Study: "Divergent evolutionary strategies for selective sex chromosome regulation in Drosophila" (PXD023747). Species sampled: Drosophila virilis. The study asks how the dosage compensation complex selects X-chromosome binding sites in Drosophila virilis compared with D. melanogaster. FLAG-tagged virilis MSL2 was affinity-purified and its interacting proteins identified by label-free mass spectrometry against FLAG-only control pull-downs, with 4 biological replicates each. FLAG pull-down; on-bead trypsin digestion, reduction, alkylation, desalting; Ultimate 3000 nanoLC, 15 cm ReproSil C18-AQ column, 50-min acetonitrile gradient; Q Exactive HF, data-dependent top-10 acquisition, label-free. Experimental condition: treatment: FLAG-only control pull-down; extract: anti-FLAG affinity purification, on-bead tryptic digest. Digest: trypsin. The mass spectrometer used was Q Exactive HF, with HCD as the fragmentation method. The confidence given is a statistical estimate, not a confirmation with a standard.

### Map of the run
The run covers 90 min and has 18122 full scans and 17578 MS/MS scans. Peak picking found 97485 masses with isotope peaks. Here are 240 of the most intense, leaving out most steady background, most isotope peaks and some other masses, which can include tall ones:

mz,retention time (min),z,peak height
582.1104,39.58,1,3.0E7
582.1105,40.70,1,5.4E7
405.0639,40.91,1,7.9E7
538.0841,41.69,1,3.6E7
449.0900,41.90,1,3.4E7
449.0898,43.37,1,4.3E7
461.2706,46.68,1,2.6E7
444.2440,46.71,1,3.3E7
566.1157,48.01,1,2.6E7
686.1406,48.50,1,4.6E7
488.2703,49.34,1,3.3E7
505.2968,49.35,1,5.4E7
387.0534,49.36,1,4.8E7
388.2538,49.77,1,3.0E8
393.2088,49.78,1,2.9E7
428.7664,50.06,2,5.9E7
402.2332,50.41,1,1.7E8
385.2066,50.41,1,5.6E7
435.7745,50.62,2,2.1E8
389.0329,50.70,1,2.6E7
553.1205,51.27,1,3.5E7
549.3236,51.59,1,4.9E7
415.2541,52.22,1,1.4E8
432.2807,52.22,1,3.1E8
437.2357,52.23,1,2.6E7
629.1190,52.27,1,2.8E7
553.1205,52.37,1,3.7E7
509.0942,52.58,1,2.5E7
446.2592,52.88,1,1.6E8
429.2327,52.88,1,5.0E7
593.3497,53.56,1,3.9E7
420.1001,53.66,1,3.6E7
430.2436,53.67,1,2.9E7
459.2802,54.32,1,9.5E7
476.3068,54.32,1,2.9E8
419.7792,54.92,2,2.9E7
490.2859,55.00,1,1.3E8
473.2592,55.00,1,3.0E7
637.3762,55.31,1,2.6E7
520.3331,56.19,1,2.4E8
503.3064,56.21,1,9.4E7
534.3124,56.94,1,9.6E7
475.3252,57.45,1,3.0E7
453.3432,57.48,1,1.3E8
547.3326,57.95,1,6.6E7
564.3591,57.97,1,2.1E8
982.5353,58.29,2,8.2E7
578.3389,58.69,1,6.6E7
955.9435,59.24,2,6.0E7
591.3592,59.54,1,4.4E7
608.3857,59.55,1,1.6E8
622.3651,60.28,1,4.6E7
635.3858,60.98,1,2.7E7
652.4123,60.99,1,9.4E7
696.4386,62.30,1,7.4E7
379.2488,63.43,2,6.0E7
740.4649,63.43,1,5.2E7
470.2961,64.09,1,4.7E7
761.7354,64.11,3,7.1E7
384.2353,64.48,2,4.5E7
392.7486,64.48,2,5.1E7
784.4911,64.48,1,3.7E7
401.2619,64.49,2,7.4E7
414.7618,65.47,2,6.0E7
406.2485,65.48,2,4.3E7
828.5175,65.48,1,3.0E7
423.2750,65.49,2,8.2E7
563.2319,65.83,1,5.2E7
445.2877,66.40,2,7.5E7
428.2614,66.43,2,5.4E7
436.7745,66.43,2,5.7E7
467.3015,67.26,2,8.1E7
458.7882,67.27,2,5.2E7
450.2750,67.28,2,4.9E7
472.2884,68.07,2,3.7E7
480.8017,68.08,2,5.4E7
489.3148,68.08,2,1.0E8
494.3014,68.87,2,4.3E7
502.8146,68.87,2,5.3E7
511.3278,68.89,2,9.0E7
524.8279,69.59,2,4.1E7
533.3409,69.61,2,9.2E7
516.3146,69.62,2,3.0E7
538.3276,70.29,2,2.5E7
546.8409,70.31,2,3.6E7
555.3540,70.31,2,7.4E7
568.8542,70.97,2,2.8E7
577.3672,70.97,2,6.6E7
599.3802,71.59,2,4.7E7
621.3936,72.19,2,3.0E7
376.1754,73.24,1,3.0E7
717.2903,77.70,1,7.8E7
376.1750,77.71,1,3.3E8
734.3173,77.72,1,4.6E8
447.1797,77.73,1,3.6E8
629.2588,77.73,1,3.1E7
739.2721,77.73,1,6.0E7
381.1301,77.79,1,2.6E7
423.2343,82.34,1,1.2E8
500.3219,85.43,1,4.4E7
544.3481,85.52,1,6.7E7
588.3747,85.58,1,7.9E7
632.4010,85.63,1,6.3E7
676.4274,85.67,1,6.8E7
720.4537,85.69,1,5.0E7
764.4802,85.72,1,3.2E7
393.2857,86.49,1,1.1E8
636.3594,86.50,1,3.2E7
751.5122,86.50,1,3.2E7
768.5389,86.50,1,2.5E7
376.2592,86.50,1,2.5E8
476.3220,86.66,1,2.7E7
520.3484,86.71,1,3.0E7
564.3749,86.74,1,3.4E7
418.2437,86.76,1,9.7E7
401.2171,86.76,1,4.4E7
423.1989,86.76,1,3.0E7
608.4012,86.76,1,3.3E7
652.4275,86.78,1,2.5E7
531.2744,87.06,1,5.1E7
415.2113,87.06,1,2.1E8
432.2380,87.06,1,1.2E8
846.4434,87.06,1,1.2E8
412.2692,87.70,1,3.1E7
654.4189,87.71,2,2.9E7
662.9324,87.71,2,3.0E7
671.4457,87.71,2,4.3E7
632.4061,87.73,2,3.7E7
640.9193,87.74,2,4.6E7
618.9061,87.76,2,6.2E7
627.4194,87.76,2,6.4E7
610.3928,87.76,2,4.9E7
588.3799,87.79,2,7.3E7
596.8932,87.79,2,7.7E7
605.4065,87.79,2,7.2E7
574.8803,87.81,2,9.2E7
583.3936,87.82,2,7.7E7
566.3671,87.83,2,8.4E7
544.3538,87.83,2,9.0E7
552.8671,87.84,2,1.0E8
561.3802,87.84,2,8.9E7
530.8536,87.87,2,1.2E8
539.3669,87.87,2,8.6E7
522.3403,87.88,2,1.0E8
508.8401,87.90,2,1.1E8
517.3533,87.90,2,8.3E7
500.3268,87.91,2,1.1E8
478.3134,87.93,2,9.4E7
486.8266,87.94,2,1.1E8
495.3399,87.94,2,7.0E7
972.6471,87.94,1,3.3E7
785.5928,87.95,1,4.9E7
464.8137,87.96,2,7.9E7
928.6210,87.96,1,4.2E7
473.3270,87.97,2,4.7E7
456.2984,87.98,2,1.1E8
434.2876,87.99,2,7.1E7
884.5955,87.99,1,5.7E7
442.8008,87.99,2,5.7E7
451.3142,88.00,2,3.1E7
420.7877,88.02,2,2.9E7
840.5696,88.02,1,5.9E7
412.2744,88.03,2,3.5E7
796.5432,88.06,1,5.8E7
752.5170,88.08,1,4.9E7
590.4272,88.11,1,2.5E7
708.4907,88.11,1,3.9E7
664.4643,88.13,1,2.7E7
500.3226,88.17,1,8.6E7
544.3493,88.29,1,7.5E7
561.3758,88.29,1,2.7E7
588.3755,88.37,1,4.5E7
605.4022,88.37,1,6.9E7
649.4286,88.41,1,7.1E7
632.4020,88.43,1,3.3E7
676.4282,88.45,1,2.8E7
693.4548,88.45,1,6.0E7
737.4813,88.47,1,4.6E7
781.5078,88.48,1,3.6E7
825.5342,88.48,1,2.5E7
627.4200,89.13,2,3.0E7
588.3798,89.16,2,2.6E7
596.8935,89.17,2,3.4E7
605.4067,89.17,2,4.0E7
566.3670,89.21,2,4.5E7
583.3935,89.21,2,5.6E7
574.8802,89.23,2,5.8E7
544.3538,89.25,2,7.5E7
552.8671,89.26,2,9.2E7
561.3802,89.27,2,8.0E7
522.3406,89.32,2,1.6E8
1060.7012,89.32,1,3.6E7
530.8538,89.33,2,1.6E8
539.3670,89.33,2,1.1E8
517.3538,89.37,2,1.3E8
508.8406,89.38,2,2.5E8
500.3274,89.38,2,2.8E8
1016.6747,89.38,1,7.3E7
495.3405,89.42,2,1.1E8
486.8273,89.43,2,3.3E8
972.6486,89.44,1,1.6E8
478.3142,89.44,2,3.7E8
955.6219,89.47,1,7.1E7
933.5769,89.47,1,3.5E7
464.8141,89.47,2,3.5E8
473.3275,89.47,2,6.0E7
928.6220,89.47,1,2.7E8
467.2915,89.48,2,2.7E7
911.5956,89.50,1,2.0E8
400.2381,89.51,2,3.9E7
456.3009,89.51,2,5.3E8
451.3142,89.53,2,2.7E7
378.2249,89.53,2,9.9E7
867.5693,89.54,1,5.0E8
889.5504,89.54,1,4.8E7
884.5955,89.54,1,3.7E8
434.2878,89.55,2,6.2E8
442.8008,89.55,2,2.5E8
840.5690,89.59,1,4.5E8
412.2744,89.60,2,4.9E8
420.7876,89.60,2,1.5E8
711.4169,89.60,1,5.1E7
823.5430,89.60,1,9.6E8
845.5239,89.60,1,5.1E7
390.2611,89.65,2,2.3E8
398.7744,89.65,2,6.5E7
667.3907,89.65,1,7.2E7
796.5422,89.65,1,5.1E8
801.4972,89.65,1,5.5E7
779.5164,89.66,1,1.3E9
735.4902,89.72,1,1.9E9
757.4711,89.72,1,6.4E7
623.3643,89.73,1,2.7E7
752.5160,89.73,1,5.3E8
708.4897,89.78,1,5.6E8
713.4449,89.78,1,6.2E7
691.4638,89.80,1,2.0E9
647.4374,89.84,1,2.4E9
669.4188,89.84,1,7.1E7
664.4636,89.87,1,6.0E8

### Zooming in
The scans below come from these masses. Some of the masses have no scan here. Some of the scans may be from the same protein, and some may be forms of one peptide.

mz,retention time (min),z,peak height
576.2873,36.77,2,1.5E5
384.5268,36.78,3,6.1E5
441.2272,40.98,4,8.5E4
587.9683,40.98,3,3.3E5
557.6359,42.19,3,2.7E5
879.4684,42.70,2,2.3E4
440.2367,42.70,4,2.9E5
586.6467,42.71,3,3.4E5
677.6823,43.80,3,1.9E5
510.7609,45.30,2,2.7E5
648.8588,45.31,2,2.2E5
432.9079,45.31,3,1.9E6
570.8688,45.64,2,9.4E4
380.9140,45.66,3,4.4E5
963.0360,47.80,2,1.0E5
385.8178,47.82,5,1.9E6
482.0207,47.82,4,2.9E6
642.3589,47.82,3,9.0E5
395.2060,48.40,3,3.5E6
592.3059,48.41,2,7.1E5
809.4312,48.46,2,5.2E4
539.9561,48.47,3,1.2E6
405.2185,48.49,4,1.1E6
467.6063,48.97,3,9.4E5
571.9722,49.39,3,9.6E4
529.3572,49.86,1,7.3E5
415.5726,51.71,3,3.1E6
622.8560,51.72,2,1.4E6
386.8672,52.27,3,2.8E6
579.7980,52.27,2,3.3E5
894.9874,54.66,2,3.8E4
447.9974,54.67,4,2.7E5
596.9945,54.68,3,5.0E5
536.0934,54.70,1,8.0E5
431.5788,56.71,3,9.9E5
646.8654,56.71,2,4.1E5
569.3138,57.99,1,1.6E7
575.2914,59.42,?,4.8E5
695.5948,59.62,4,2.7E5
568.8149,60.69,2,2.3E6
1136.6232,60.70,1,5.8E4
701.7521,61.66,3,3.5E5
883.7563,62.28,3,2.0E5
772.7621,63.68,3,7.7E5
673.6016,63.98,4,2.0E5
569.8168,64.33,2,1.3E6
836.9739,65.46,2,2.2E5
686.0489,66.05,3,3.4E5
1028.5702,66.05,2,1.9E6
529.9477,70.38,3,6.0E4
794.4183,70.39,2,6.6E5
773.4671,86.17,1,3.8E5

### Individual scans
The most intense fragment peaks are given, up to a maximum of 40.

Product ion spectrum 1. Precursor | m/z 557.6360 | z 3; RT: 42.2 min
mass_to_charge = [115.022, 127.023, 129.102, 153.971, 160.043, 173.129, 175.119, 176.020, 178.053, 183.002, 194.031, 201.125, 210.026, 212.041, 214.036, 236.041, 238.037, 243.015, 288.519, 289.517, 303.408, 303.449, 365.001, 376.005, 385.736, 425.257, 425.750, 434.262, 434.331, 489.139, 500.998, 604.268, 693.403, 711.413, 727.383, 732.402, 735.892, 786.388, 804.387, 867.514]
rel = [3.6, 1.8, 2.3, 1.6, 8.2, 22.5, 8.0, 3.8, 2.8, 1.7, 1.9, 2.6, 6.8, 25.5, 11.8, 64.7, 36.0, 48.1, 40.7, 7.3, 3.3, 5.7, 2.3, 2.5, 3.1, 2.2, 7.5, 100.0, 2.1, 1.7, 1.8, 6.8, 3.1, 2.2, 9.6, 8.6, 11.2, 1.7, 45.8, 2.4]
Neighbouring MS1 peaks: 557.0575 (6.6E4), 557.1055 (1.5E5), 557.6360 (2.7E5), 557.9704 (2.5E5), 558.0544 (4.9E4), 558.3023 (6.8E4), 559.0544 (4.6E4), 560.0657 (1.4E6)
Proposed peptides:
1. TVSASSRDPPTLQRR (confidence 75%)
2. anything else (confidence 25%)
Ion assignments: a2 (173.129), y1 (175.119), b2 (201.125), y6 2+ (385.736), y7-H2O 2+ (425.257), y7-NH3 2+ (425.750), y7 2+ (434.262), PPTLQR internal (693.403), y13-NH3 2+ (727.383), y13 2+ (735.892), b8 (804.387), y7 (867.514)

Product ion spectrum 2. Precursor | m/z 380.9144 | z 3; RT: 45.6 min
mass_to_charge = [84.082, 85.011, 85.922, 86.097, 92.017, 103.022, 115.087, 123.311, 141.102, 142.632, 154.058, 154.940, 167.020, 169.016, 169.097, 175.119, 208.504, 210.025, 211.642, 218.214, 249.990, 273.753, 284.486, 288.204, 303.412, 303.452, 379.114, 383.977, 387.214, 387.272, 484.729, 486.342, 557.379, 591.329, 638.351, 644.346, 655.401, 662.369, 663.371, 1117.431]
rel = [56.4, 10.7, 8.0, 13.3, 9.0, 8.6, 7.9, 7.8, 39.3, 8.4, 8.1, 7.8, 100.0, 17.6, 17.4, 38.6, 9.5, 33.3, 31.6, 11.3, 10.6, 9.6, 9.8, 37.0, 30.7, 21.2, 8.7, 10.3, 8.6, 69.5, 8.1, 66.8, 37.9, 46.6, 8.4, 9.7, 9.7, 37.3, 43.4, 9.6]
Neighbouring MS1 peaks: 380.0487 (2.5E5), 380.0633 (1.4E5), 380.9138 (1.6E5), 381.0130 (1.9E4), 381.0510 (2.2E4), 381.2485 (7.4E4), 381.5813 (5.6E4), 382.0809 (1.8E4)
Proposed peptides:
1. KKVMPAVVIR (confidence 99%)
Ion assignments: imm. K-NH3 (84.082), imm. L/I (86.097), y1 (175.119), y2 (288.204), y3 (387.272), y4 (486.342), y5 (557.379), b6 (655.401)

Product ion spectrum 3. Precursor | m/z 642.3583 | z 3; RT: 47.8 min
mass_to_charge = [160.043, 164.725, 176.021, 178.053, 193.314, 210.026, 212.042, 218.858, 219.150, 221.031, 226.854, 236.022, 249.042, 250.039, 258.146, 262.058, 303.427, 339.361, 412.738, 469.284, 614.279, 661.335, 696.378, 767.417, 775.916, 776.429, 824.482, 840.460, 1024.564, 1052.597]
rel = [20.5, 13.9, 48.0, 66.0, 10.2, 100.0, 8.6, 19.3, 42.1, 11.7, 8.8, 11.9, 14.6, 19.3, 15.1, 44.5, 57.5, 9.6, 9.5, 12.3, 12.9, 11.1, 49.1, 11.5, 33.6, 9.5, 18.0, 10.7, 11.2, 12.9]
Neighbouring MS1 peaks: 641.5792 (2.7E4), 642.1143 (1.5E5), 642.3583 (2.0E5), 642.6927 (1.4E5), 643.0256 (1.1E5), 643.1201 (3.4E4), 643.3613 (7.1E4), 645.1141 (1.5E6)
Proposed peptides:
1. VFKNGDIVDIKGHGAVQK (confidence 90%)
Ion assignments: a2 (219.150), y2-NH3 (258.146), y8 2+ (412.738), y9 2+ (469.284), b6 (661.335), y7 (696.378), b15-H2O 2+ (767.417), y15 2+ (775.916), b15 2+ (776.429), y8 (824.482), y10 (1052.597)

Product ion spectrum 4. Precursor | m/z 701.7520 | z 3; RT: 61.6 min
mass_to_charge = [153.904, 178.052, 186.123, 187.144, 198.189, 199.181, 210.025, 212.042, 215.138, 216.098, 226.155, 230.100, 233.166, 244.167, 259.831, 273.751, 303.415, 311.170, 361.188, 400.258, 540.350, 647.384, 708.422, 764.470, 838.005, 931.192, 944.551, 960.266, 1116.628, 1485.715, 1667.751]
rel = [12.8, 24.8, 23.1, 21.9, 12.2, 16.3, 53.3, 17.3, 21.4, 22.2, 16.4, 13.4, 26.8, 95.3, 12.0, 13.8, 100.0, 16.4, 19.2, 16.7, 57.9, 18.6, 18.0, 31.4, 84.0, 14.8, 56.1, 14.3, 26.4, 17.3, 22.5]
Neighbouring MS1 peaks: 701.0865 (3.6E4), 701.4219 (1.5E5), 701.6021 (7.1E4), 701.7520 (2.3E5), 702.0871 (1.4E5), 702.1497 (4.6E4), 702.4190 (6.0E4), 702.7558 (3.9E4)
Proposed peptides:
1. LTNVFIIGKGNKPYISLPK at M+1 (confidence 90%)
Ion assignments: GK internal (186.123), a2 (187.144), b2 (215.138), TN internal (216.098), y2-H2O (226.155), y2 (244.167), b3-H2O (311.170), NVF internal (361.188), y5-NH3 (540.350), y14 2+ (764.470), y15 2+ (838.005), y17 2+ (944.551), y10 (1116.628)

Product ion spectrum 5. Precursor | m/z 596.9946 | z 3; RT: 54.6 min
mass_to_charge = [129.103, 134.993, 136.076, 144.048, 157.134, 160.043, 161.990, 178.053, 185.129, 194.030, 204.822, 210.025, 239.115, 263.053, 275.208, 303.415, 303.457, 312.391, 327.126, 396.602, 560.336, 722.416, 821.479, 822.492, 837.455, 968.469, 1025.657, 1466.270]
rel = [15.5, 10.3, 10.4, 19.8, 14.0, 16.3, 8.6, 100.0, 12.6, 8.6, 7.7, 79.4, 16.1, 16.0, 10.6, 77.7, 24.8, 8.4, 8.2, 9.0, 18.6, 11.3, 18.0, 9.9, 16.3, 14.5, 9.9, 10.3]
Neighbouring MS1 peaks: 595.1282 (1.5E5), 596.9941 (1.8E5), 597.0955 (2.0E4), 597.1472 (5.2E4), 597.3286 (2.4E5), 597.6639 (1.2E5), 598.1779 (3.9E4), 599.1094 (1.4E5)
Proposed peptides:
1. LAVTHSLVMNYGLDKK (confidence 90%)
Ion assignments: y1-H2O (129.103), imm. Y (136.076), a2 (157.134), b2 (185.129), y2 (275.208), y5 (560.336), b7 (722.416), b8 (821.479), y7 (837.455), y8 (968.469)

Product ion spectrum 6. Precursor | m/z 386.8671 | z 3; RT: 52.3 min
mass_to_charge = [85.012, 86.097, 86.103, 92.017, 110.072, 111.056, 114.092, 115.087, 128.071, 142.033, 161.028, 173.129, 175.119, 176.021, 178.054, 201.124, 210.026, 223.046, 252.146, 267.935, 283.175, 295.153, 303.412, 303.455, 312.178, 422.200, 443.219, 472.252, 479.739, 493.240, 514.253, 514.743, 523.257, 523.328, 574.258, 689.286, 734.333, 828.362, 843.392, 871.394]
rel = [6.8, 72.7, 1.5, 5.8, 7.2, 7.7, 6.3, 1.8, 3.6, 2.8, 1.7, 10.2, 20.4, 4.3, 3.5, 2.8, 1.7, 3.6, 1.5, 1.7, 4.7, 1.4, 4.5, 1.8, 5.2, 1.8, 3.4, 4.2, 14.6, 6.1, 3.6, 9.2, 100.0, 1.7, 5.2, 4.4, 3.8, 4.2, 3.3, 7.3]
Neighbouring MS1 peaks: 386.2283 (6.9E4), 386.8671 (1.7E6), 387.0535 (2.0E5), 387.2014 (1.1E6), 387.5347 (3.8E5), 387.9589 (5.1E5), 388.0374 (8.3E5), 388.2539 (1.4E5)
Proposed peptides:
1. ISLRDMMHR (confidence 99%)
Ion assignments: imm. L/I (86.097), imm. H (110.072), a2 (173.129), y1 (175.119), b2 (201.124), y2-NH3 (295.153), y2 (312.178), y3 (443.219), SLRD internal (472.252), y7 2+ (479.739), y8-H2O 2+ (514.253), y8-NH3 2+ (514.743), y8 2+ (523.257), y4 (574.258), y5 (689.286), y6-NH3 (828.362)

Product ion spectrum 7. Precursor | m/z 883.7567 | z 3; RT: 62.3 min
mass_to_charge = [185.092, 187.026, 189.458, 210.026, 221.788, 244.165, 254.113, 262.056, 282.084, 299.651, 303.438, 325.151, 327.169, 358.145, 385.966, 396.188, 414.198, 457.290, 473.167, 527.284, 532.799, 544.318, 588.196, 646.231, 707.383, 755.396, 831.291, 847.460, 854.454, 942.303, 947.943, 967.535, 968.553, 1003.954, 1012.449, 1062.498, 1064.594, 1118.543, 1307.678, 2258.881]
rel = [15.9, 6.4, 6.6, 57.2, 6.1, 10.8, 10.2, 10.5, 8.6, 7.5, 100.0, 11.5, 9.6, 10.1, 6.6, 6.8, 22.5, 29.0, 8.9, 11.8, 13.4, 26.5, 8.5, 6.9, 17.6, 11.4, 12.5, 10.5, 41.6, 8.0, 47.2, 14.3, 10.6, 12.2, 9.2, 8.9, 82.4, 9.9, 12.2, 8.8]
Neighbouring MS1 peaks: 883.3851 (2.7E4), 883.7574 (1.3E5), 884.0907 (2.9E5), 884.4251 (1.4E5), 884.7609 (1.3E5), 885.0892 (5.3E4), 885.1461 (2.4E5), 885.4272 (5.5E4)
Proposed peptides:
1. SPSAALVEPMEDDNEPLFYSPGKR (confidence 99%)
Ion assignments: b2 (185.092), b3-H2O (254.113), b4-H2O (325.151), PSAA internal (327.169), EPM internal (358.145), b5-H2O (396.188), b5 (414.198), y4 (457.290), b6 (527.284), y9 2+ (532.799), y5 (544.318), PMEDD internal (588.196), y6 (707.383), b8 (755.396), y7 (854.454), y16 2+ (947.943), y8 (967.535), y17-NH3 2+ (1003.954), y17 2+ (1012.449), y9 (1064.594), y19 2+ (1118.543), y11 (1307.678)

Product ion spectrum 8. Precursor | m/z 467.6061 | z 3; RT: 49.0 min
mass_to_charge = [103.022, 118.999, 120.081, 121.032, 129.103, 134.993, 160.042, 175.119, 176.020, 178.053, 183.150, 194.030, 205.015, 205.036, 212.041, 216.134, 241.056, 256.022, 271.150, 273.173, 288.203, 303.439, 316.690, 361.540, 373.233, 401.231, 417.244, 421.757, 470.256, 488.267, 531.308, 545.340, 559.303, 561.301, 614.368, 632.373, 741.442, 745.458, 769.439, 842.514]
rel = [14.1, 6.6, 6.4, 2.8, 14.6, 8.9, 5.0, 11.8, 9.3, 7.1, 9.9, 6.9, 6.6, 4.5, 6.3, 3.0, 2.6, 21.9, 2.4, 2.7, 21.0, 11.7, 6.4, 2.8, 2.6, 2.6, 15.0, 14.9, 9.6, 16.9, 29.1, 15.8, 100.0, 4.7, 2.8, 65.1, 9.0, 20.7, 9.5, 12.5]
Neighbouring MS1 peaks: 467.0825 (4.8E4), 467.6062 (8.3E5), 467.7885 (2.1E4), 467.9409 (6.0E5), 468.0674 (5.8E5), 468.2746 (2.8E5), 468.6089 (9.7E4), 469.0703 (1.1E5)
Proposed peptides:
1. RLMSAPLSKELR (confidence 99%)
Ion assignments: y1 (175.119), SK internal (216.134), b5-H2O 2+ (271.150), y4 2+ (273.173), y2 (288.203), y5 2+ (316.690), y6 2+ (373.233), b3 (401.231), y3 (417.244), y7 2+ (421.757), b4-H2O (470.256), b4 (488.267), a5 (531.308), y4 (545.340), b5 (559.303), y5-H2O (614.368), y5 (632.373), a7 (741.442), y6 (745.458), b7 (769.439), y7 (842.514)

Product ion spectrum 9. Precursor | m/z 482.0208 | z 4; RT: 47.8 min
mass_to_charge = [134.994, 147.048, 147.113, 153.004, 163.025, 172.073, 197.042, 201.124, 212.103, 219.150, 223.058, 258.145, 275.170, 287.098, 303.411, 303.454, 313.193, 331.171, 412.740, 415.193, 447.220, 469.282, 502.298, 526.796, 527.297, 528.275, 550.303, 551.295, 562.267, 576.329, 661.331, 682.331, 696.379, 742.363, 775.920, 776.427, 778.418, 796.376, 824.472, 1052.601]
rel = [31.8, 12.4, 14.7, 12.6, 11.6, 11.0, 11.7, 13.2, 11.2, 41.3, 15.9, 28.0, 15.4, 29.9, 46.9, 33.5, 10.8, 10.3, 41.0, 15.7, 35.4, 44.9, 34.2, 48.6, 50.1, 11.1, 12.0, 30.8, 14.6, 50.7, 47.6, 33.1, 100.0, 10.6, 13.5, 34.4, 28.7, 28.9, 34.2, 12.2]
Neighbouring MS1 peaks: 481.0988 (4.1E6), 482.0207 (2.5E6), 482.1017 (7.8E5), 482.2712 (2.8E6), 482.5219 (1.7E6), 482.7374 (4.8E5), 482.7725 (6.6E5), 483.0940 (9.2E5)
Same neutral mass as scan 3, at another charge and at about the same time. The peaks in common include scan 3's b6, b15 2+, y7, y8, y8 2+, y9 2+ and y15 2+.
Proposed peptides:
1. VFKNGDIVDIKGHGAVQK (confidence 99%)
Ion assignments: y1 (147.113), NG internal (172.073), a2 (219.150), y2-NH3 (258.145), y2 (275.170), NGD internal (287.098), y9 3+ (313.193), b6 2+ (331.171), y8 2+ (412.740), KNGD internal (415.193), y9 2+ (469.282), y5 (502.298), y10 2+ (526.796), y10 2+ iso1 (527.297), b10 2+ (551.295), y11 2+ (576.329), b6 (661.331), y7 (696.379), y15 2+ (775.920), b15 2+ (776.427), y8 (824.472)

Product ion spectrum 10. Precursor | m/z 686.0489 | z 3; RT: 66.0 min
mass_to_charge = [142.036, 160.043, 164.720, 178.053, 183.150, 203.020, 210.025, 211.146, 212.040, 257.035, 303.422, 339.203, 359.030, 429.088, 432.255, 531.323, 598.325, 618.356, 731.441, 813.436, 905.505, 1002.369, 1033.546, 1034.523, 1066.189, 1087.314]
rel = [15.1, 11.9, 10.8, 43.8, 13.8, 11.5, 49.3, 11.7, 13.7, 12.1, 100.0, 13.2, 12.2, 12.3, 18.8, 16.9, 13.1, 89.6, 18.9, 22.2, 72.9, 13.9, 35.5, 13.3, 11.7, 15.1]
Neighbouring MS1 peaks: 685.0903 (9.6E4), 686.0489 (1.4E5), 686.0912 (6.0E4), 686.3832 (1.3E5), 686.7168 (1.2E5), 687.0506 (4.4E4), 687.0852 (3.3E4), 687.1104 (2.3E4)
Proposed peptides:
1. IGITDDVVPIQSSLSVSAVR (confidence 90%)
Ion assignments: PI-CO internal (183.150), PI internal (211.146), PIQ internal (339.203), y4 (432.255), y5 (531.323), y6 (618.356), y7 (731.441), b8 (813.436), y9 (905.505)

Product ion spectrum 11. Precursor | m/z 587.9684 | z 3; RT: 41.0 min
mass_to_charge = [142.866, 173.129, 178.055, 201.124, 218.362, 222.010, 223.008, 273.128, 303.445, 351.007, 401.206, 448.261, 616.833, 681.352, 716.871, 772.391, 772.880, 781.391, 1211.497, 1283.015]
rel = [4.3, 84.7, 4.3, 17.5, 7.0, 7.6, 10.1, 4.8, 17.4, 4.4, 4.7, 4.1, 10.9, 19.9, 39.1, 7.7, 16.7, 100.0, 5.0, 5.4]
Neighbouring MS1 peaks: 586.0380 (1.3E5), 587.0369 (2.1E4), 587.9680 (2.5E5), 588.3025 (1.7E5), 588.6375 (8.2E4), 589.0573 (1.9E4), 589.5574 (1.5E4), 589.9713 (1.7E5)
Proposed peptides:
1. SIEAEQKRNPTMTTR (confidence 90%)
Ion assignments: a2 (173.129), b2 (201.124), b4 (401.206), y10 2+ (616.833), y11 2+ (681.352), y12 2+ (716.871), y13-H2O 2+ (772.391), y13-NH3 2+ (772.880), y13 2+ (781.391)

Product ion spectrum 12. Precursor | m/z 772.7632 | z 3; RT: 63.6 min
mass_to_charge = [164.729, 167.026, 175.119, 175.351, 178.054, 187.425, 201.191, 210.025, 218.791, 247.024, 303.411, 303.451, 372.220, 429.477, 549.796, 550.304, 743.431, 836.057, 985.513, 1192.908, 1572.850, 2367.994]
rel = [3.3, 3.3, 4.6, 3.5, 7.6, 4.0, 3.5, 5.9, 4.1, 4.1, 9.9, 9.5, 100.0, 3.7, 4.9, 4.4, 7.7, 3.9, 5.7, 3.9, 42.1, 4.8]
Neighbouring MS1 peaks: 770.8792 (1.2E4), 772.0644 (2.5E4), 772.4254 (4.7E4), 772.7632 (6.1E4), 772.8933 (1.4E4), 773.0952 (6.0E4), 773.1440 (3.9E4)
Proposed peptides:
1. SSVRVPTGSNLVFIDPMALRR at M+1 (confidence 60%)
2. anything else (confidence 40%)
Ion assignments: y1 (175.119), y6 2+ (372.220), b11 2+ (549.796), y6 (743.431), b10 (985.513), b15 (1572.850)

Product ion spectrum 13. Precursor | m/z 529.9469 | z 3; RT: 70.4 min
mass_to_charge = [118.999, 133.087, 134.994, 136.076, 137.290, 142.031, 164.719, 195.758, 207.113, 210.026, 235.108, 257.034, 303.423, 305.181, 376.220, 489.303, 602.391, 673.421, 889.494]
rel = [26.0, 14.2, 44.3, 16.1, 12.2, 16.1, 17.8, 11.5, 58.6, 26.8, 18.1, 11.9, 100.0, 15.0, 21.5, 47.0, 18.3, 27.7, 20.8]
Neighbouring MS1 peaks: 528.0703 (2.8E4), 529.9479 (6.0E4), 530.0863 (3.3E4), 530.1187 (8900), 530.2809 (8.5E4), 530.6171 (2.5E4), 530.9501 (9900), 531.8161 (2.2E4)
Proposed peptides:
1. SFYTSISEALLASAK (confidence 99%)
Ion assignments: imm. Y (136.076), a2 (207.113), b2 (235.108), y3 (305.181), y4 (376.220), y5 (489.303), y6 (602.391), y7 (673.421), y9 (889.494)

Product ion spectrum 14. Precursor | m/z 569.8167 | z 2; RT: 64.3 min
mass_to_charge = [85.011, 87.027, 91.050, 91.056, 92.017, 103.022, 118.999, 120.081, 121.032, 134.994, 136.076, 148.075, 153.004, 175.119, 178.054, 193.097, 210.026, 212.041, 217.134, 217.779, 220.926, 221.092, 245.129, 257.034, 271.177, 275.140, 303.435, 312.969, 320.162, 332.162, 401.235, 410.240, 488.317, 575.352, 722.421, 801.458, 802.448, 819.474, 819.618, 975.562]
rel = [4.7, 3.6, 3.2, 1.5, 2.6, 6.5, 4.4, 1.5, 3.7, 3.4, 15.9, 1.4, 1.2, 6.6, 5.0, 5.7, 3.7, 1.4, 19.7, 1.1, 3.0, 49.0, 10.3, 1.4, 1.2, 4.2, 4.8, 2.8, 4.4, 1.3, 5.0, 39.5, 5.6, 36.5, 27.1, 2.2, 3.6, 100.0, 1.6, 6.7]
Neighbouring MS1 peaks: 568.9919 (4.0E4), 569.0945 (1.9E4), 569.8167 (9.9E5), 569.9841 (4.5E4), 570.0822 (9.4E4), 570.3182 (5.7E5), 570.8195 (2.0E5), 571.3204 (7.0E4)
Proposed peptides:
1. YGVPFSSILR (confidence 99%)
Ion assignments: imm. F (120.081), imm. Y (136.076), y1 (175.119), a2 (193.097), PF-CO internal (217.134), b2 (221.092), PF internal (245.129), y2-NH3 (271.177), b3 (320.162), PFS internal (332.162), y7-H2O 2+ (401.235), y7 2+ (410.240), y4 (488.317), y5 (575.352), y6 (722.421), y7-H2O (801.458), y7-NH3 (802.448), y7 (819.474), y9 (975.562)

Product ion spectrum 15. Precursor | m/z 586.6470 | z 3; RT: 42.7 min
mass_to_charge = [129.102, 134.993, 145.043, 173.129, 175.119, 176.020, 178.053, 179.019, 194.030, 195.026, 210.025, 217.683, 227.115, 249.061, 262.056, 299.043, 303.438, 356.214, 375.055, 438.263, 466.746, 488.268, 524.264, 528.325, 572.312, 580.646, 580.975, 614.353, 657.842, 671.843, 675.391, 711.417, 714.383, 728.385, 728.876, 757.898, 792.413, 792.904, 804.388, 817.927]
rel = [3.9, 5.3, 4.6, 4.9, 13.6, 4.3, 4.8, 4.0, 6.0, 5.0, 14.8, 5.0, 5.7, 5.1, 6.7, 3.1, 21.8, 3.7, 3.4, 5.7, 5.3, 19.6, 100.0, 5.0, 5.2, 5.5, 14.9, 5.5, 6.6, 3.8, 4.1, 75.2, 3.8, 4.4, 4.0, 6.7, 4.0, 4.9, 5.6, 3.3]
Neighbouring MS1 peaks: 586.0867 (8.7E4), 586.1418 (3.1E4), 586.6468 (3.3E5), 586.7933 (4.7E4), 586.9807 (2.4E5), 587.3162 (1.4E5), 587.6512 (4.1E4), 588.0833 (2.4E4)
Proposed peptides:
1. SRTVSASSRDPPTLQR (confidence 99%)
Ion assignments: y1 (175.119), b2-NH3 (227.115), y6 2+ (356.214), b9 2+ (466.746), b10 2+ (524.264), p-H2O 3+ (580.646), p-NH3 3+ (580.975), y5 (614.353), y12 2+ (657.842), b13 2+ (671.843), y6 (711.417), b14 2+ (728.385), y14 2+ (757.898), b15 2+ (792.413)

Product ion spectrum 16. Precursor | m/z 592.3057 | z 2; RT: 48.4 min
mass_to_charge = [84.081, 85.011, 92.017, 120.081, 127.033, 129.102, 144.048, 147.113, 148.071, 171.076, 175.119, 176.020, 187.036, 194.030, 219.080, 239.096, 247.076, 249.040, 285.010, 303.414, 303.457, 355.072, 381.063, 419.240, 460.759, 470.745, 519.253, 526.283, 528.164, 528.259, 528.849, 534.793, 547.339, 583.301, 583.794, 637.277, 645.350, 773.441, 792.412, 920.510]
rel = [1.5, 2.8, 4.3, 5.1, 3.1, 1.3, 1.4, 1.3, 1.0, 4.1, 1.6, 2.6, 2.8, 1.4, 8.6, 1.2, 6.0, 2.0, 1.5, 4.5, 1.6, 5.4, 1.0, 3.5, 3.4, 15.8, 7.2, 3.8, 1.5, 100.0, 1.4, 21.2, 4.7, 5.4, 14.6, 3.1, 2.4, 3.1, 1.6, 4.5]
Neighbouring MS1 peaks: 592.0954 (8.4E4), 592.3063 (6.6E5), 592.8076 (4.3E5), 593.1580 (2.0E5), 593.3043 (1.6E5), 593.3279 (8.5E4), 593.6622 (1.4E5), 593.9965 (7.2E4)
Proposed peptides:
1. DMFSRPFRK (confidence 95%)
Ion assignments: imm. K-NH3 (84.081), imm. F (120.081), y1-H2O (129.102), y1 (147.113), a2 (219.080), b2 (247.076), y7-NH3 2+ (460.759), b8 2+ (519.253), y8-NH3 2+ (526.283), y8 2+ (534.793), y4 (547.339), p-H2O 2+ (583.301), p-NH3 2+ (583.794), b5 (637.277), y6-NH3 (773.441), y7-NH3 (920.510)

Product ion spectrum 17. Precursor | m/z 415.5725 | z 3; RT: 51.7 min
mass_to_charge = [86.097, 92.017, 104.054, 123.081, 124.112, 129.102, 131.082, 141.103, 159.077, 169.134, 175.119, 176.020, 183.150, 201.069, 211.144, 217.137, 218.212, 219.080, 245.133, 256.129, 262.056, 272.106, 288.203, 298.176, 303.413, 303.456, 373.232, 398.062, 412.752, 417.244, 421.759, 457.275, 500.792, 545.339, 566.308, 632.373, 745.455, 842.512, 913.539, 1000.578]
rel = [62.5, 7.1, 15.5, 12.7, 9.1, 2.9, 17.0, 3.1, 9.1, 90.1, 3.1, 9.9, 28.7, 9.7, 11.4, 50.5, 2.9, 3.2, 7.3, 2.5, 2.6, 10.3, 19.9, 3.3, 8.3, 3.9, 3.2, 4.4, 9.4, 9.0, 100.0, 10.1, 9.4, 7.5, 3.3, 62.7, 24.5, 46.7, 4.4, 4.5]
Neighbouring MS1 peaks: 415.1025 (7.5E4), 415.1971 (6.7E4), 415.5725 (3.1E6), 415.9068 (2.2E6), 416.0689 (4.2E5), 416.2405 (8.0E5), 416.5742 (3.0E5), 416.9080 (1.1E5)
Against scan 8, the neutral mass is about 156.10 Da lighter. The peaks in common include that scan's y2, y3, y4, y5, y6, y6 2+, y7 and y7 2+. Moved by the same mass: scan 8's b3 to 245.133 (b2 here).
Proposed peptides:
1. LMSAPLSKELR (confidence 99%)
Ion assignments: imm. L/I (86.097), imm. M (104.054), SA-CO internal (131.082), SA internal (159.077), y1 (175.119), PL-CO internal (183.150), MS-H2O internal (201.069), PL internal (211.144), a2 (217.137), MS internal (219.080), b2 (245.133), SAP internal (256.129), y2 (288.203), PLS internal (298.176), y6 2+ (373.232), y7-H2O 2+ (412.752), y3 (417.244), y7 2+ (421.759), y8 2+ (457.275), y9 2+ (500.792), y4 (545.339), y10 2+ (566.308), y5 (632.373), y6 (745.455), y7 (842.512), y8 (913.539), y9 (1000.578)

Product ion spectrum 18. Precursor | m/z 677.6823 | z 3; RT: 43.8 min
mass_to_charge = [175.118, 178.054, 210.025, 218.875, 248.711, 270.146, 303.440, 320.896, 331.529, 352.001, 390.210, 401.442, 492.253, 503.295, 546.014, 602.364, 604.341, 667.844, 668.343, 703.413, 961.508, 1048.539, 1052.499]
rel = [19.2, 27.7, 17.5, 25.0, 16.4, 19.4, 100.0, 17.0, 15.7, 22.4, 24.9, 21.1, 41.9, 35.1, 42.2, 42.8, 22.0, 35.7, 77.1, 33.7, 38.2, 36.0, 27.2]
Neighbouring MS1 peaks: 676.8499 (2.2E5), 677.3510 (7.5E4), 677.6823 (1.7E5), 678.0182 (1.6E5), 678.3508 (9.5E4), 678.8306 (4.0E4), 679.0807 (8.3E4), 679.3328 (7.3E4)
Proposed peptides:
1. VRNVGNTGNASGSNTVITNR (confidence 90%)
Ion assignments: y1 (175.118), y3 (390.210), b10 2+ (492.253), y4 (503.295), y5 (602.364), y6 (703.413), y9 (961.508), y10 (1048.539)

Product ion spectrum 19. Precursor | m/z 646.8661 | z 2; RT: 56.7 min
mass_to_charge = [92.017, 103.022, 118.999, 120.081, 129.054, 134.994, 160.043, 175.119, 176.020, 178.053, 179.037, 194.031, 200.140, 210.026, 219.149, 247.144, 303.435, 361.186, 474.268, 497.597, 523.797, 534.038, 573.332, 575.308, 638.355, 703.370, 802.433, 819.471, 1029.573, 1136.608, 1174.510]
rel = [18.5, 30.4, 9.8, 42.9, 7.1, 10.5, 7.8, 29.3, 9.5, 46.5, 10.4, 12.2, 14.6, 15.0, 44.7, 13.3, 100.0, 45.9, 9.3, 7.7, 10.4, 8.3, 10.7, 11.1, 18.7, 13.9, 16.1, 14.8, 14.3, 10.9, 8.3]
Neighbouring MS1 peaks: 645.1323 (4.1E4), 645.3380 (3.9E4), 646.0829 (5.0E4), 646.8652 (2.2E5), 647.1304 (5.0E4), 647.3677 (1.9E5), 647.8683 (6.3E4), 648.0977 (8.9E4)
Proposed peptides:
1. FVNIVQGFGRR (confidence 99%)
Ion assignments: imm. F (120.081), y1 (175.119), a2 (219.149), b2 (247.144), b3 (361.186), b4 (474.268), y9 2+ (523.797), b5 (573.332), y5-NH3 (575.308), p-NH3 2+ (638.355), y6-NH3 (703.370), y7-NH3 (802.433), y7 (819.471), y9-NH3 (1029.573)

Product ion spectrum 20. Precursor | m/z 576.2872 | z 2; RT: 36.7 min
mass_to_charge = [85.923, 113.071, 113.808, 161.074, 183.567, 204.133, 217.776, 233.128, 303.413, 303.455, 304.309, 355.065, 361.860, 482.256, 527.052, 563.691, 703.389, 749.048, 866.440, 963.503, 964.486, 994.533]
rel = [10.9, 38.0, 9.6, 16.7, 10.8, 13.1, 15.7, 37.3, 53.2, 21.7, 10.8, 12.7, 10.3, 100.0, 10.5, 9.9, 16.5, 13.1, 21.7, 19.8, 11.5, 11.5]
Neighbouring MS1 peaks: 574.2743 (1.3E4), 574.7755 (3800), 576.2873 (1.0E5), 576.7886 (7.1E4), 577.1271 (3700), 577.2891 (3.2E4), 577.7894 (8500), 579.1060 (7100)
Proposed peptides:
1. GMPYKAYHGK (confidence 90%)
Ion assignments: a2 (161.074), y2 (204.133), y8 2+ (482.256), y6 (703.389), y7 (866.440), y8 (963.503)

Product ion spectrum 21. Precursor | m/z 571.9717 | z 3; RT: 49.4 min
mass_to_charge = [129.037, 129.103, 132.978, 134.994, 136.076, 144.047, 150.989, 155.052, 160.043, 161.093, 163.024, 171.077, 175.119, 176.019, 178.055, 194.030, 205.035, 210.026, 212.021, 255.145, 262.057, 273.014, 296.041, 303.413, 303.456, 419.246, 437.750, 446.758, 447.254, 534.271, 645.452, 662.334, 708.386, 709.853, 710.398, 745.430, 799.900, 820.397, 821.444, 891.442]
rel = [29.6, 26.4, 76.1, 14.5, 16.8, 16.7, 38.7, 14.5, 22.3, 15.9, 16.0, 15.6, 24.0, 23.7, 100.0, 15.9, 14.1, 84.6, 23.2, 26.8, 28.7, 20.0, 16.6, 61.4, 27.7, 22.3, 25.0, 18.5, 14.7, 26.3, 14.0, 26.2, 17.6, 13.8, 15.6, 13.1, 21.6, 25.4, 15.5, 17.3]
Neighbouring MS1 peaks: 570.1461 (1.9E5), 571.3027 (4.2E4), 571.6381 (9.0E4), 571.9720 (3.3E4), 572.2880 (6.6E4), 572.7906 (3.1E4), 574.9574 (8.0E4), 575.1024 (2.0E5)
Proposed peptides:
1. IYRPYKASAQDMLR at M+2 (confidence 99%)
Ion assignments: imm. Y (136.076), y1 (175.119), y3 (419.246), b7-H2O 2+ (437.750), b7 2+ (446.758), y4 (534.271), y5 (662.334), y12-NH3 2+ (709.853), y13 2+ (799.900), y7 (820.397), y8 (891.442)

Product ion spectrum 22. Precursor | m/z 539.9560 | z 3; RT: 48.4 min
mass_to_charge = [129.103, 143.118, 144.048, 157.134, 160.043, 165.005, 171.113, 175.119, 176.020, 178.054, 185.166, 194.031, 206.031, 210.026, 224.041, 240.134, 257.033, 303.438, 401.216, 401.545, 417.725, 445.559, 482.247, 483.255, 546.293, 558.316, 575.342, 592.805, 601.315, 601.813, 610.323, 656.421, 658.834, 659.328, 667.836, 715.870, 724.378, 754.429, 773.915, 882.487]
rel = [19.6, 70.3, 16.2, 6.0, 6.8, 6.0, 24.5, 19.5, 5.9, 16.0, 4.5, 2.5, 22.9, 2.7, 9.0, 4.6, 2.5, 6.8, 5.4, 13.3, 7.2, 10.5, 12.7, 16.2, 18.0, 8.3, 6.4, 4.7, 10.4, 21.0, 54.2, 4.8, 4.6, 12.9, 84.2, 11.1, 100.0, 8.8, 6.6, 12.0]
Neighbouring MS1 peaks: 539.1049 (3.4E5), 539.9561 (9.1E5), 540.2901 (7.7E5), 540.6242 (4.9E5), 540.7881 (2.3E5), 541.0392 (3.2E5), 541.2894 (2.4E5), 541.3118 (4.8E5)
Proposed peptides:
1. AVIDQKEC[Carbamidomethyl]VPFRR (confidence 99%)
Ion assignments: a2 (143.118), b2 (171.113), y1 (175.119), y6 2+ (417.725), y10 3+ (445.559), y7 2+ (482.247), y11 3+ (483.255), y8 2+ (546.293), y4-NH3 (558.316), y4 (575.342), y9-H2O 2+ (601.315), y9-NH3 2+ (601.813), y9 2+ (610.323), y10-H2O 2+ (658.834), y10-NH3 2+ (659.328), y10 2+ (667.836), y11-NH3 2+ (715.870), y11 2+ (724.378), y12 2+ (773.915)

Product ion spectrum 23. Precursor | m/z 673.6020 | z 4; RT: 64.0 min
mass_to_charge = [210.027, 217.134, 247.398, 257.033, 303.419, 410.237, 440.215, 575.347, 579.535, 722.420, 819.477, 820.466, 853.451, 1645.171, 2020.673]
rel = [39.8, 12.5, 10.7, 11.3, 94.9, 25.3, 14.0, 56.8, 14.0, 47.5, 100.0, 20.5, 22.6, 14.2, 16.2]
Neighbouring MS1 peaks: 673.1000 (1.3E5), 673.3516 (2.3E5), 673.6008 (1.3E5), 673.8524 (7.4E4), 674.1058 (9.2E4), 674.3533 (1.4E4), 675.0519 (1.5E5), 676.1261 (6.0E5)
Proposed peptides:
1. MPNLDSVQVGGTHSKYGVPFSSILR at M+2 (confidence 60%)
2. anything else (confidence 40%)
Ion assignments: y7 2+ (410.237), PNLD internal (440.215), y5 (575.347), y6 (722.420), y7 (819.477), y16 2+ (853.451)

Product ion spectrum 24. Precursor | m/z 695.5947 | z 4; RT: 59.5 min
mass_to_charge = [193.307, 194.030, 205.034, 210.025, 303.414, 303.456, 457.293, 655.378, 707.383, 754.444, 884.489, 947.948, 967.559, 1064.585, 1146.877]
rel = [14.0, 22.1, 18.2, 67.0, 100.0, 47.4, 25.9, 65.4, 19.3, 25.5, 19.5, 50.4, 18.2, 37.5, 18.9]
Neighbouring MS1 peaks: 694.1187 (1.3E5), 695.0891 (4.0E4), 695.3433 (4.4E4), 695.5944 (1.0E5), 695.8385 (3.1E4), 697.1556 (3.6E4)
Proposed peptides:
1. KSPSAALVEPMEDDNEPLFYSPGKR at M+2 (confidence 90%)
Ion assignments: y4 (457.293), b7 (655.378), y6 (707.383), b8 (754.444), y16 2+ (947.948), y9 (1064.585)

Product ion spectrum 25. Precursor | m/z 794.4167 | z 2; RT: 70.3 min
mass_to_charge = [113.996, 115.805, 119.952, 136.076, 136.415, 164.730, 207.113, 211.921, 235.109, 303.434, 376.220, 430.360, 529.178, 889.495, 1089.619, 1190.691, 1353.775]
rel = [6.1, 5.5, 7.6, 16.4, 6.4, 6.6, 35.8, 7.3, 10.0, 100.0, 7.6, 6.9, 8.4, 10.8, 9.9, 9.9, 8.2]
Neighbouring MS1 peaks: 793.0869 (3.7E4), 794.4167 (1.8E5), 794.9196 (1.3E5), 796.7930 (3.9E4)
Same neutral mass as scan 13, at another charge and at about the same time. Shared peaks include that scan's b2, y4 and y9.
Proposed peptides:
1. SFYTSISEALLASAK (confidence 90%)
Ion assignments: imm. Y (136.076), a2 (207.113), b2 (235.109), y4 (376.220), y9 (889.495), y11 (1089.619)

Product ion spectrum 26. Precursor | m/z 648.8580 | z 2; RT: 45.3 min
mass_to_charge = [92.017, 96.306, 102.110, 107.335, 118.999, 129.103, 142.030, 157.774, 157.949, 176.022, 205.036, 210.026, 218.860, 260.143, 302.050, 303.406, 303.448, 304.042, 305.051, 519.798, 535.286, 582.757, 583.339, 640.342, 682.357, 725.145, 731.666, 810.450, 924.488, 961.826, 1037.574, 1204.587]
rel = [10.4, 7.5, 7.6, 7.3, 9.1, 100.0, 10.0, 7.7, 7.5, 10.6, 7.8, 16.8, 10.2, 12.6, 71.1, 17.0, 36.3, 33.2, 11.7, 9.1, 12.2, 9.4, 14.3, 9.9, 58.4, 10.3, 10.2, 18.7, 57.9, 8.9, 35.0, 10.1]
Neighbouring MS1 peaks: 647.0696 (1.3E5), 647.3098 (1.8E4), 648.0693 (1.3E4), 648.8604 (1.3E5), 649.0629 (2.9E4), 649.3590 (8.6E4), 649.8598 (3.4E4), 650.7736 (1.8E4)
Proposed peptides:
1. MKLNKFVSSSR (confidence 99%)
Ion assignments: b2 (260.143), y5 (535.286), y10 2+ (583.339), p-NH3 2+ (640.342), y6 (682.357), y7 (810.450), y8 (924.488), y9 (1037.574)

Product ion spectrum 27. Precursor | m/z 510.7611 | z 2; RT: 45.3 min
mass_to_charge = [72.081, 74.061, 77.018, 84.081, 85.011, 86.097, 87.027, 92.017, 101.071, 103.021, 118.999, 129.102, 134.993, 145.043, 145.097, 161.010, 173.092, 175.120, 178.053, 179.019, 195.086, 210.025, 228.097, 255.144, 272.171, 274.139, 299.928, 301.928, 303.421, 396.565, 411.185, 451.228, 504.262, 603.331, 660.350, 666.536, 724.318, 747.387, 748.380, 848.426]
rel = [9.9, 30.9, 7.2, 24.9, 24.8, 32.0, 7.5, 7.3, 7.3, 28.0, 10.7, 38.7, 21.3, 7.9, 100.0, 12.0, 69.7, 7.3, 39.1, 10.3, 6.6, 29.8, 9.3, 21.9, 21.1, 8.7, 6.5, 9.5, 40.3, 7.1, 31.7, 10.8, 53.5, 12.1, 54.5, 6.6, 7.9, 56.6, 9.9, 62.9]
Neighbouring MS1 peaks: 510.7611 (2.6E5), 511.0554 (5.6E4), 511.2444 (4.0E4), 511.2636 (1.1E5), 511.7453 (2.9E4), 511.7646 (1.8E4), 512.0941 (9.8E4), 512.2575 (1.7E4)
Proposed peptides:
1. TATSGVTMPR (confidence 99%)
Ion assignments: imm. V (72.081), a1 (74.061), a2 (145.097), b2 (173.092), y1 (175.120), y2-NH3 (255.144), y2 (272.171), b3 (274.139), y9-H2O 2+ (451.228), y4 (504.262), y5 (603.331), y6 (660.350), y7 (747.387), y8 (848.426)

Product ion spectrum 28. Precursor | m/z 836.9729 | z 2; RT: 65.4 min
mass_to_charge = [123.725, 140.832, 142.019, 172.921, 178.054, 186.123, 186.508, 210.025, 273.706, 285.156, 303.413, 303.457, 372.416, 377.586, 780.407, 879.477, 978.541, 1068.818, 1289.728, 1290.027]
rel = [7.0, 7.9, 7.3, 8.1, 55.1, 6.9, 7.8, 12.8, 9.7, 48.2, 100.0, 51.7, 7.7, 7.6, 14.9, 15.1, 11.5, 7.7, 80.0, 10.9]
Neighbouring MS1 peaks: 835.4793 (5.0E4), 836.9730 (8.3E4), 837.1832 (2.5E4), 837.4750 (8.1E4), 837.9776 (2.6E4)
Proposed peptides:
1. GLNVPTLVVGGGGYTLR (confidence 90%)
Ion assignments: b3 (285.156), y8 (780.407), y9 (879.477), y10 (978.541), y13 (1289.728)

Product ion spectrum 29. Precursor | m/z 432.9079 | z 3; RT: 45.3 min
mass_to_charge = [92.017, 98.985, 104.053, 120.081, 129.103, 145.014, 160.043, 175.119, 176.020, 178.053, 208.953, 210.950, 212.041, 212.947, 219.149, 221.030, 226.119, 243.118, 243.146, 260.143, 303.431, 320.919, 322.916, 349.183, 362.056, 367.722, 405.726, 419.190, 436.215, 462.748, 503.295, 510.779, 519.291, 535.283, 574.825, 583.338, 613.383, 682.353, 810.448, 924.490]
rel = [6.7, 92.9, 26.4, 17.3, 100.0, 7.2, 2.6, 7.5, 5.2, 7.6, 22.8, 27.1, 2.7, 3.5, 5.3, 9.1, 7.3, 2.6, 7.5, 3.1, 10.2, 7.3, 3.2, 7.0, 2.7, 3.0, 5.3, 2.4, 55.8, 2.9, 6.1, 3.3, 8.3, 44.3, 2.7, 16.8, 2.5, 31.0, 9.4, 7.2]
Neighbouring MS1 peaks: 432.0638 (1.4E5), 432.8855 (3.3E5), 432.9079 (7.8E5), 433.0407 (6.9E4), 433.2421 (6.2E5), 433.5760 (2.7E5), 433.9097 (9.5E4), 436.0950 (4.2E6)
Same neutral mass as scan 26, in a different charge state and at about the same time. Recurring here: scan 26's b2, y5, y6, y7, y8 and y10 2+.
Proposed peptides:
1. MKLNKFVSSSR (confidence 99%)
Ion assignments: imm. M (104.053), imm. F (120.081), y1 (175.119), b2-NH3 (243.118), NK internal (243.146), b2 (260.143), y3 (349.183), y7 2+ (405.726), y4-NH3 (419.190), y4 (436.215), y8 2+ (462.748), LNKF internal (503.295), y9-NH3 2+ (510.779), y9 2+ (519.291), y5 (535.283), y10-NH3 2+ (574.825), y10 2+ (583.338), y6 (682.353), y7 (810.448), y8 (924.490)

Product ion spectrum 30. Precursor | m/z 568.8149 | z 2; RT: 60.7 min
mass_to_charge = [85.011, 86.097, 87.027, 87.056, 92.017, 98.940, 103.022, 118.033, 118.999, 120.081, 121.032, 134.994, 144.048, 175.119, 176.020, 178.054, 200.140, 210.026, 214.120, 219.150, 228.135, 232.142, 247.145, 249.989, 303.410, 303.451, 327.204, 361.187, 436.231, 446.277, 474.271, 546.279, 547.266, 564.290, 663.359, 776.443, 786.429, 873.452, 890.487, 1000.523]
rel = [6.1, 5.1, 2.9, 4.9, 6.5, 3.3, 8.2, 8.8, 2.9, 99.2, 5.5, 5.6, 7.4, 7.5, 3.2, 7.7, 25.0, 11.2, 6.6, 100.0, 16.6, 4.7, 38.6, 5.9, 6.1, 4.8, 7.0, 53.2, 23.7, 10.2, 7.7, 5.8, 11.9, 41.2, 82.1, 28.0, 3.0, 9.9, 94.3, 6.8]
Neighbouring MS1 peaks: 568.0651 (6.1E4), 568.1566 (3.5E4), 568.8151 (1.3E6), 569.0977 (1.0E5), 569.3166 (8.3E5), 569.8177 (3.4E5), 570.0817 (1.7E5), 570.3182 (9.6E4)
Compared with scan 19, this peptide measures about 156.10 Da lighter. The peaks in common include scan 19's b2, b3, b4 and y1. Shifted by that mass: scan 19's y7 to 663.359 (y6 here).
Proposed peptides:
1. FVNIVQGFGR (confidence 99%)
Ion assignments: imm. L/I (86.097), imm. N (87.056), imm. F (120.081), y1 (175.119), NI-CO internal (200.140), VN internal (214.120), a2 (219.150), NI internal (228.135), y2 (232.142), b2 (247.145), VNI internal (327.204), b3 (361.187), y4 (436.231), a4 (446.277), b4 (474.271), y5-NH3 (547.266), y5 (564.290), y6 (663.359), y7 (776.443), y8-NH3 (873.452), y8 (890.487)

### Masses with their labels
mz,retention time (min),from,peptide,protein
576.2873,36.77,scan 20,GMPYKAYHGK,Large ribosomal subunit protein eL21 (B4LQQ0)
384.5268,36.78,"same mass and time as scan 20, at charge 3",GMPYKAYHGK,Large ribosomal subunit protein eL21 (B4LQQ0)
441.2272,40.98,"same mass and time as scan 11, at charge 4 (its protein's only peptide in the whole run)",SIEAEQKRNPTMTTR,"Uncharacterized protein, isoform A (B4LMW9) (rests on one peptide)"
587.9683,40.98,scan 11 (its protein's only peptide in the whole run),SIEAEQKRNPTMTTR,"Uncharacterized protein, isoform A (B4LMW9) (rests on one peptide)"
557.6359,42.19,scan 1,TVSASSRDPPTLQRR (uncertain),"HECT-type E3 ubiquitin transferase (B4MC97), if the peptide is right"
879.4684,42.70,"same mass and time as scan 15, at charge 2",SRTVSASSRDPPTLQR,HECT-type E3 ubiquitin transferase (B4MC97)
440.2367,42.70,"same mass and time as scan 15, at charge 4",SRTVSASSRDPPTLQR,HECT-type E3 ubiquitin transferase (B4MC97)
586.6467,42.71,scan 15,SRTVSASSRDPPTLQR,HECT-type E3 ubiquitin transferase (B4MC97)
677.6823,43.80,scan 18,VRNVGNTGNASGSNTVITNR,HECT-type E3 ubiquitin transferase (B4MC97)
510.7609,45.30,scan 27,TATSGVTMPR,HECT-type E3 ubiquitin transferase (B4MC97)
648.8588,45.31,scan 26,MKLNKFVSSSR,KOW domain-containing protein (B4LD51)
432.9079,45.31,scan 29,MKLNKFVSSSR,KOW domain-containing protein (B4LD51)
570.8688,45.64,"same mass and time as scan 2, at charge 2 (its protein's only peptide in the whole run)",KKVMPAVVIR,Large ribosomal subunit protein uL14 (B4LMW0) (rests on one peptide)
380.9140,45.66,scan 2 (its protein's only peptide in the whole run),KKVMPAVVIR,Large ribosomal subunit protein uL14 (B4LMW0) (rests on one peptide)
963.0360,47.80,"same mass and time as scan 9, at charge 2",VFKNGDIVDIKGHGAVQK,Large ribosomal subunit protein eL21 (B4LQQ0)
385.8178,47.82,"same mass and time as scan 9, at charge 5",VFKNGDIVDIKGHGAVQK,Large ribosomal subunit protein eL21 (B4LQQ0)
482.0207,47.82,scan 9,VFKNGDIVDIKGHGAVQK,Large ribosomal subunit protein eL21 (B4LQQ0)
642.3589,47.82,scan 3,VFKNGDIVDIKGHGAVQK,Large ribosomal subunit protein eL21 (B4LQQ0)
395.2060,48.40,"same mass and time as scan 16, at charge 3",DMFSRPFRK,Large ribosomal subunit protein eL21 (B4LQQ0)
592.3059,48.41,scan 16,DMFSRPFRK,Large ribosomal subunit protein eL21 (B4LQQ0)
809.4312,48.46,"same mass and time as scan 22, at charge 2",AVIDQKEC[Carbamidomethyl]VPFRR,Large ribosomal subunit protein uL22 (B4M6M3)
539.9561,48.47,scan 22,AVIDQKEC[Carbamidomethyl]VPFRR,Large ribosomal subunit protein uL22 (B4M6M3)
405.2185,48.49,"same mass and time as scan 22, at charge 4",AVIDQKEC[Carbamidomethyl]VPFRR,Large ribosomal subunit protein uL22 (B4M6M3)
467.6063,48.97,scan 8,RLMSAPLSKELR,KOW domain-containing protein (B4LD51)
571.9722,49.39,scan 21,IYRPYKASAQDMLR at M+2,Histone deacetylase (B4LZC0)
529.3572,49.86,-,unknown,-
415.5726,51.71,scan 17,LMSAPLSKELR,KOW domain-containing protein (B4LD51)
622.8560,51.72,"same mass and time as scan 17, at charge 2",LMSAPLSKELR,KOW domain-containing protein (B4LD51)
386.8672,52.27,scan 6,ISLRDMMHR,HECT-type E3 ubiquitin transferase (B4MC97)
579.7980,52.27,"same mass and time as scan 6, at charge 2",ISLRDMMHR,HECT-type E3 ubiquitin transferase (B4MC97)
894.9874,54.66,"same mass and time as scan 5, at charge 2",LAVTHSLVMNYGLDKK,Histone deacetylase (B4LZC0)
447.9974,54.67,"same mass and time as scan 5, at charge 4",LAVTHSLVMNYGLDKK,Histone deacetylase (B4LZC0)
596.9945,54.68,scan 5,LAVTHSLVMNYGLDKK,Histone deacetylase (B4LZC0)
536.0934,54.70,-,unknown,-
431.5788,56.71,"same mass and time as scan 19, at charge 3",FVNIVQGFGRR,Ubiquitin-like domain-containing protein (B4LWJ4)
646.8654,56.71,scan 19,FVNIVQGFGRR,Ubiquitin-like domain-containing protein (B4LWJ4)
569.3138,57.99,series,"probably a PEG-type polymer or detergent, one of a series with steps of C2H4O",-
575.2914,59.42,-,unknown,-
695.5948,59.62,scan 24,KSPSAALVEPMEDDNEPLFYSPGKR at M+2,HECT-type E3 ubiquitin transferase (B4MC97)
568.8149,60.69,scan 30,FVNIVQGFGR,Ubiquitin-like domain-containing protein (B4LWJ4)
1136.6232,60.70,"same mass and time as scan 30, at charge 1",FVNIVQGFGR,Ubiquitin-like domain-containing protein (B4LWJ4)
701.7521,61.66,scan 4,LTNVFIIGKGNKPYISLPK at M+1,40S ribosomal protein S4 (B4LC10)
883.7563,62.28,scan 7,SPSAALVEPMEDDNEPLFYSPGKR,HECT-type E3 ubiquitin transferase (B4MC97)
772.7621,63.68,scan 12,SSVRVPTGSNLVFIDPMALRR at M+1 (uncertain),"HECT-type E3 ubiquitin transferase (B4MC97), if the peptide is right"
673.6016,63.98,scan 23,MPNLDSVQVGGTHSKYGVPFSSILR at M+2 (uncertain),"HECT-type E3 ubiquitin transferase (B4MC97), if the peptide is right"
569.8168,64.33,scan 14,YGVPFSSILR,HECT-type E3 ubiquitin transferase (B4MC97)
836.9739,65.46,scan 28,GLNVPTLVVGGGGYTLR,Histone deacetylase (B4LZC0)
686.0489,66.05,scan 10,IGITDDVVPIQSSLSVSAVR,HECT-type E3 ubiquitin transferase (B4MC97)
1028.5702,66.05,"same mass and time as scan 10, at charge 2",IGITDDVVPIQSSLSVSAVR,HECT-type E3 ubiquitin transferase (B4MC97)
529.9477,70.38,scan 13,SFYTSISEALLASAK,HECT-type E3 ubiquitin transferase (B4MC97)
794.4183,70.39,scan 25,SFYTSISEALLASAK,HECT-type E3 ubiquitin transferase (B4MC97)
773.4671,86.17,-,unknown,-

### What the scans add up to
- Scans 3, 9, 16 and 20: 3 peptides of Large ribosomal subunit protein eL21 (Dvir\GJ15013, B4LQQ0). These scans cover residues 13-21 and 33-60 of its 159 residues.
- Scans 5, 21 and 28: 3 peptides of Histone deacetylase (Dvir\GJ24563, B4LZC0). These scans cover residues 30-45, 48-61 and 290-306 of its 436 residues.
- Scans 6, 7, 10, 13, 14, 15, 18, 24, 25 and 27: 9 peptides of HECT-type E3 ubiquitin transferase (Dvir\GJ11179, B4MC97). These scans cover residues 966-975, 1019-1027, 1322-1341, 2195-2214, 2396-2410, 2426-2451 and 2569-2593 of its 2881 residues. Scans 1, 12 and 23 may belong here too.
- Scans 8, 17, 26 and 29: 3 peptides of KOW domain-containing protein (Dvir\GJ11849, B4LD51). These scans cover residues 1-11 and 28-39 of its 149 residues.
- Scans 19 and 30: 2 peptides of Ubiquitin-like domain-containing protein (Dvir\GJ22957, B4LWJ4). These scans cover residues 114-124 of its 132 residues.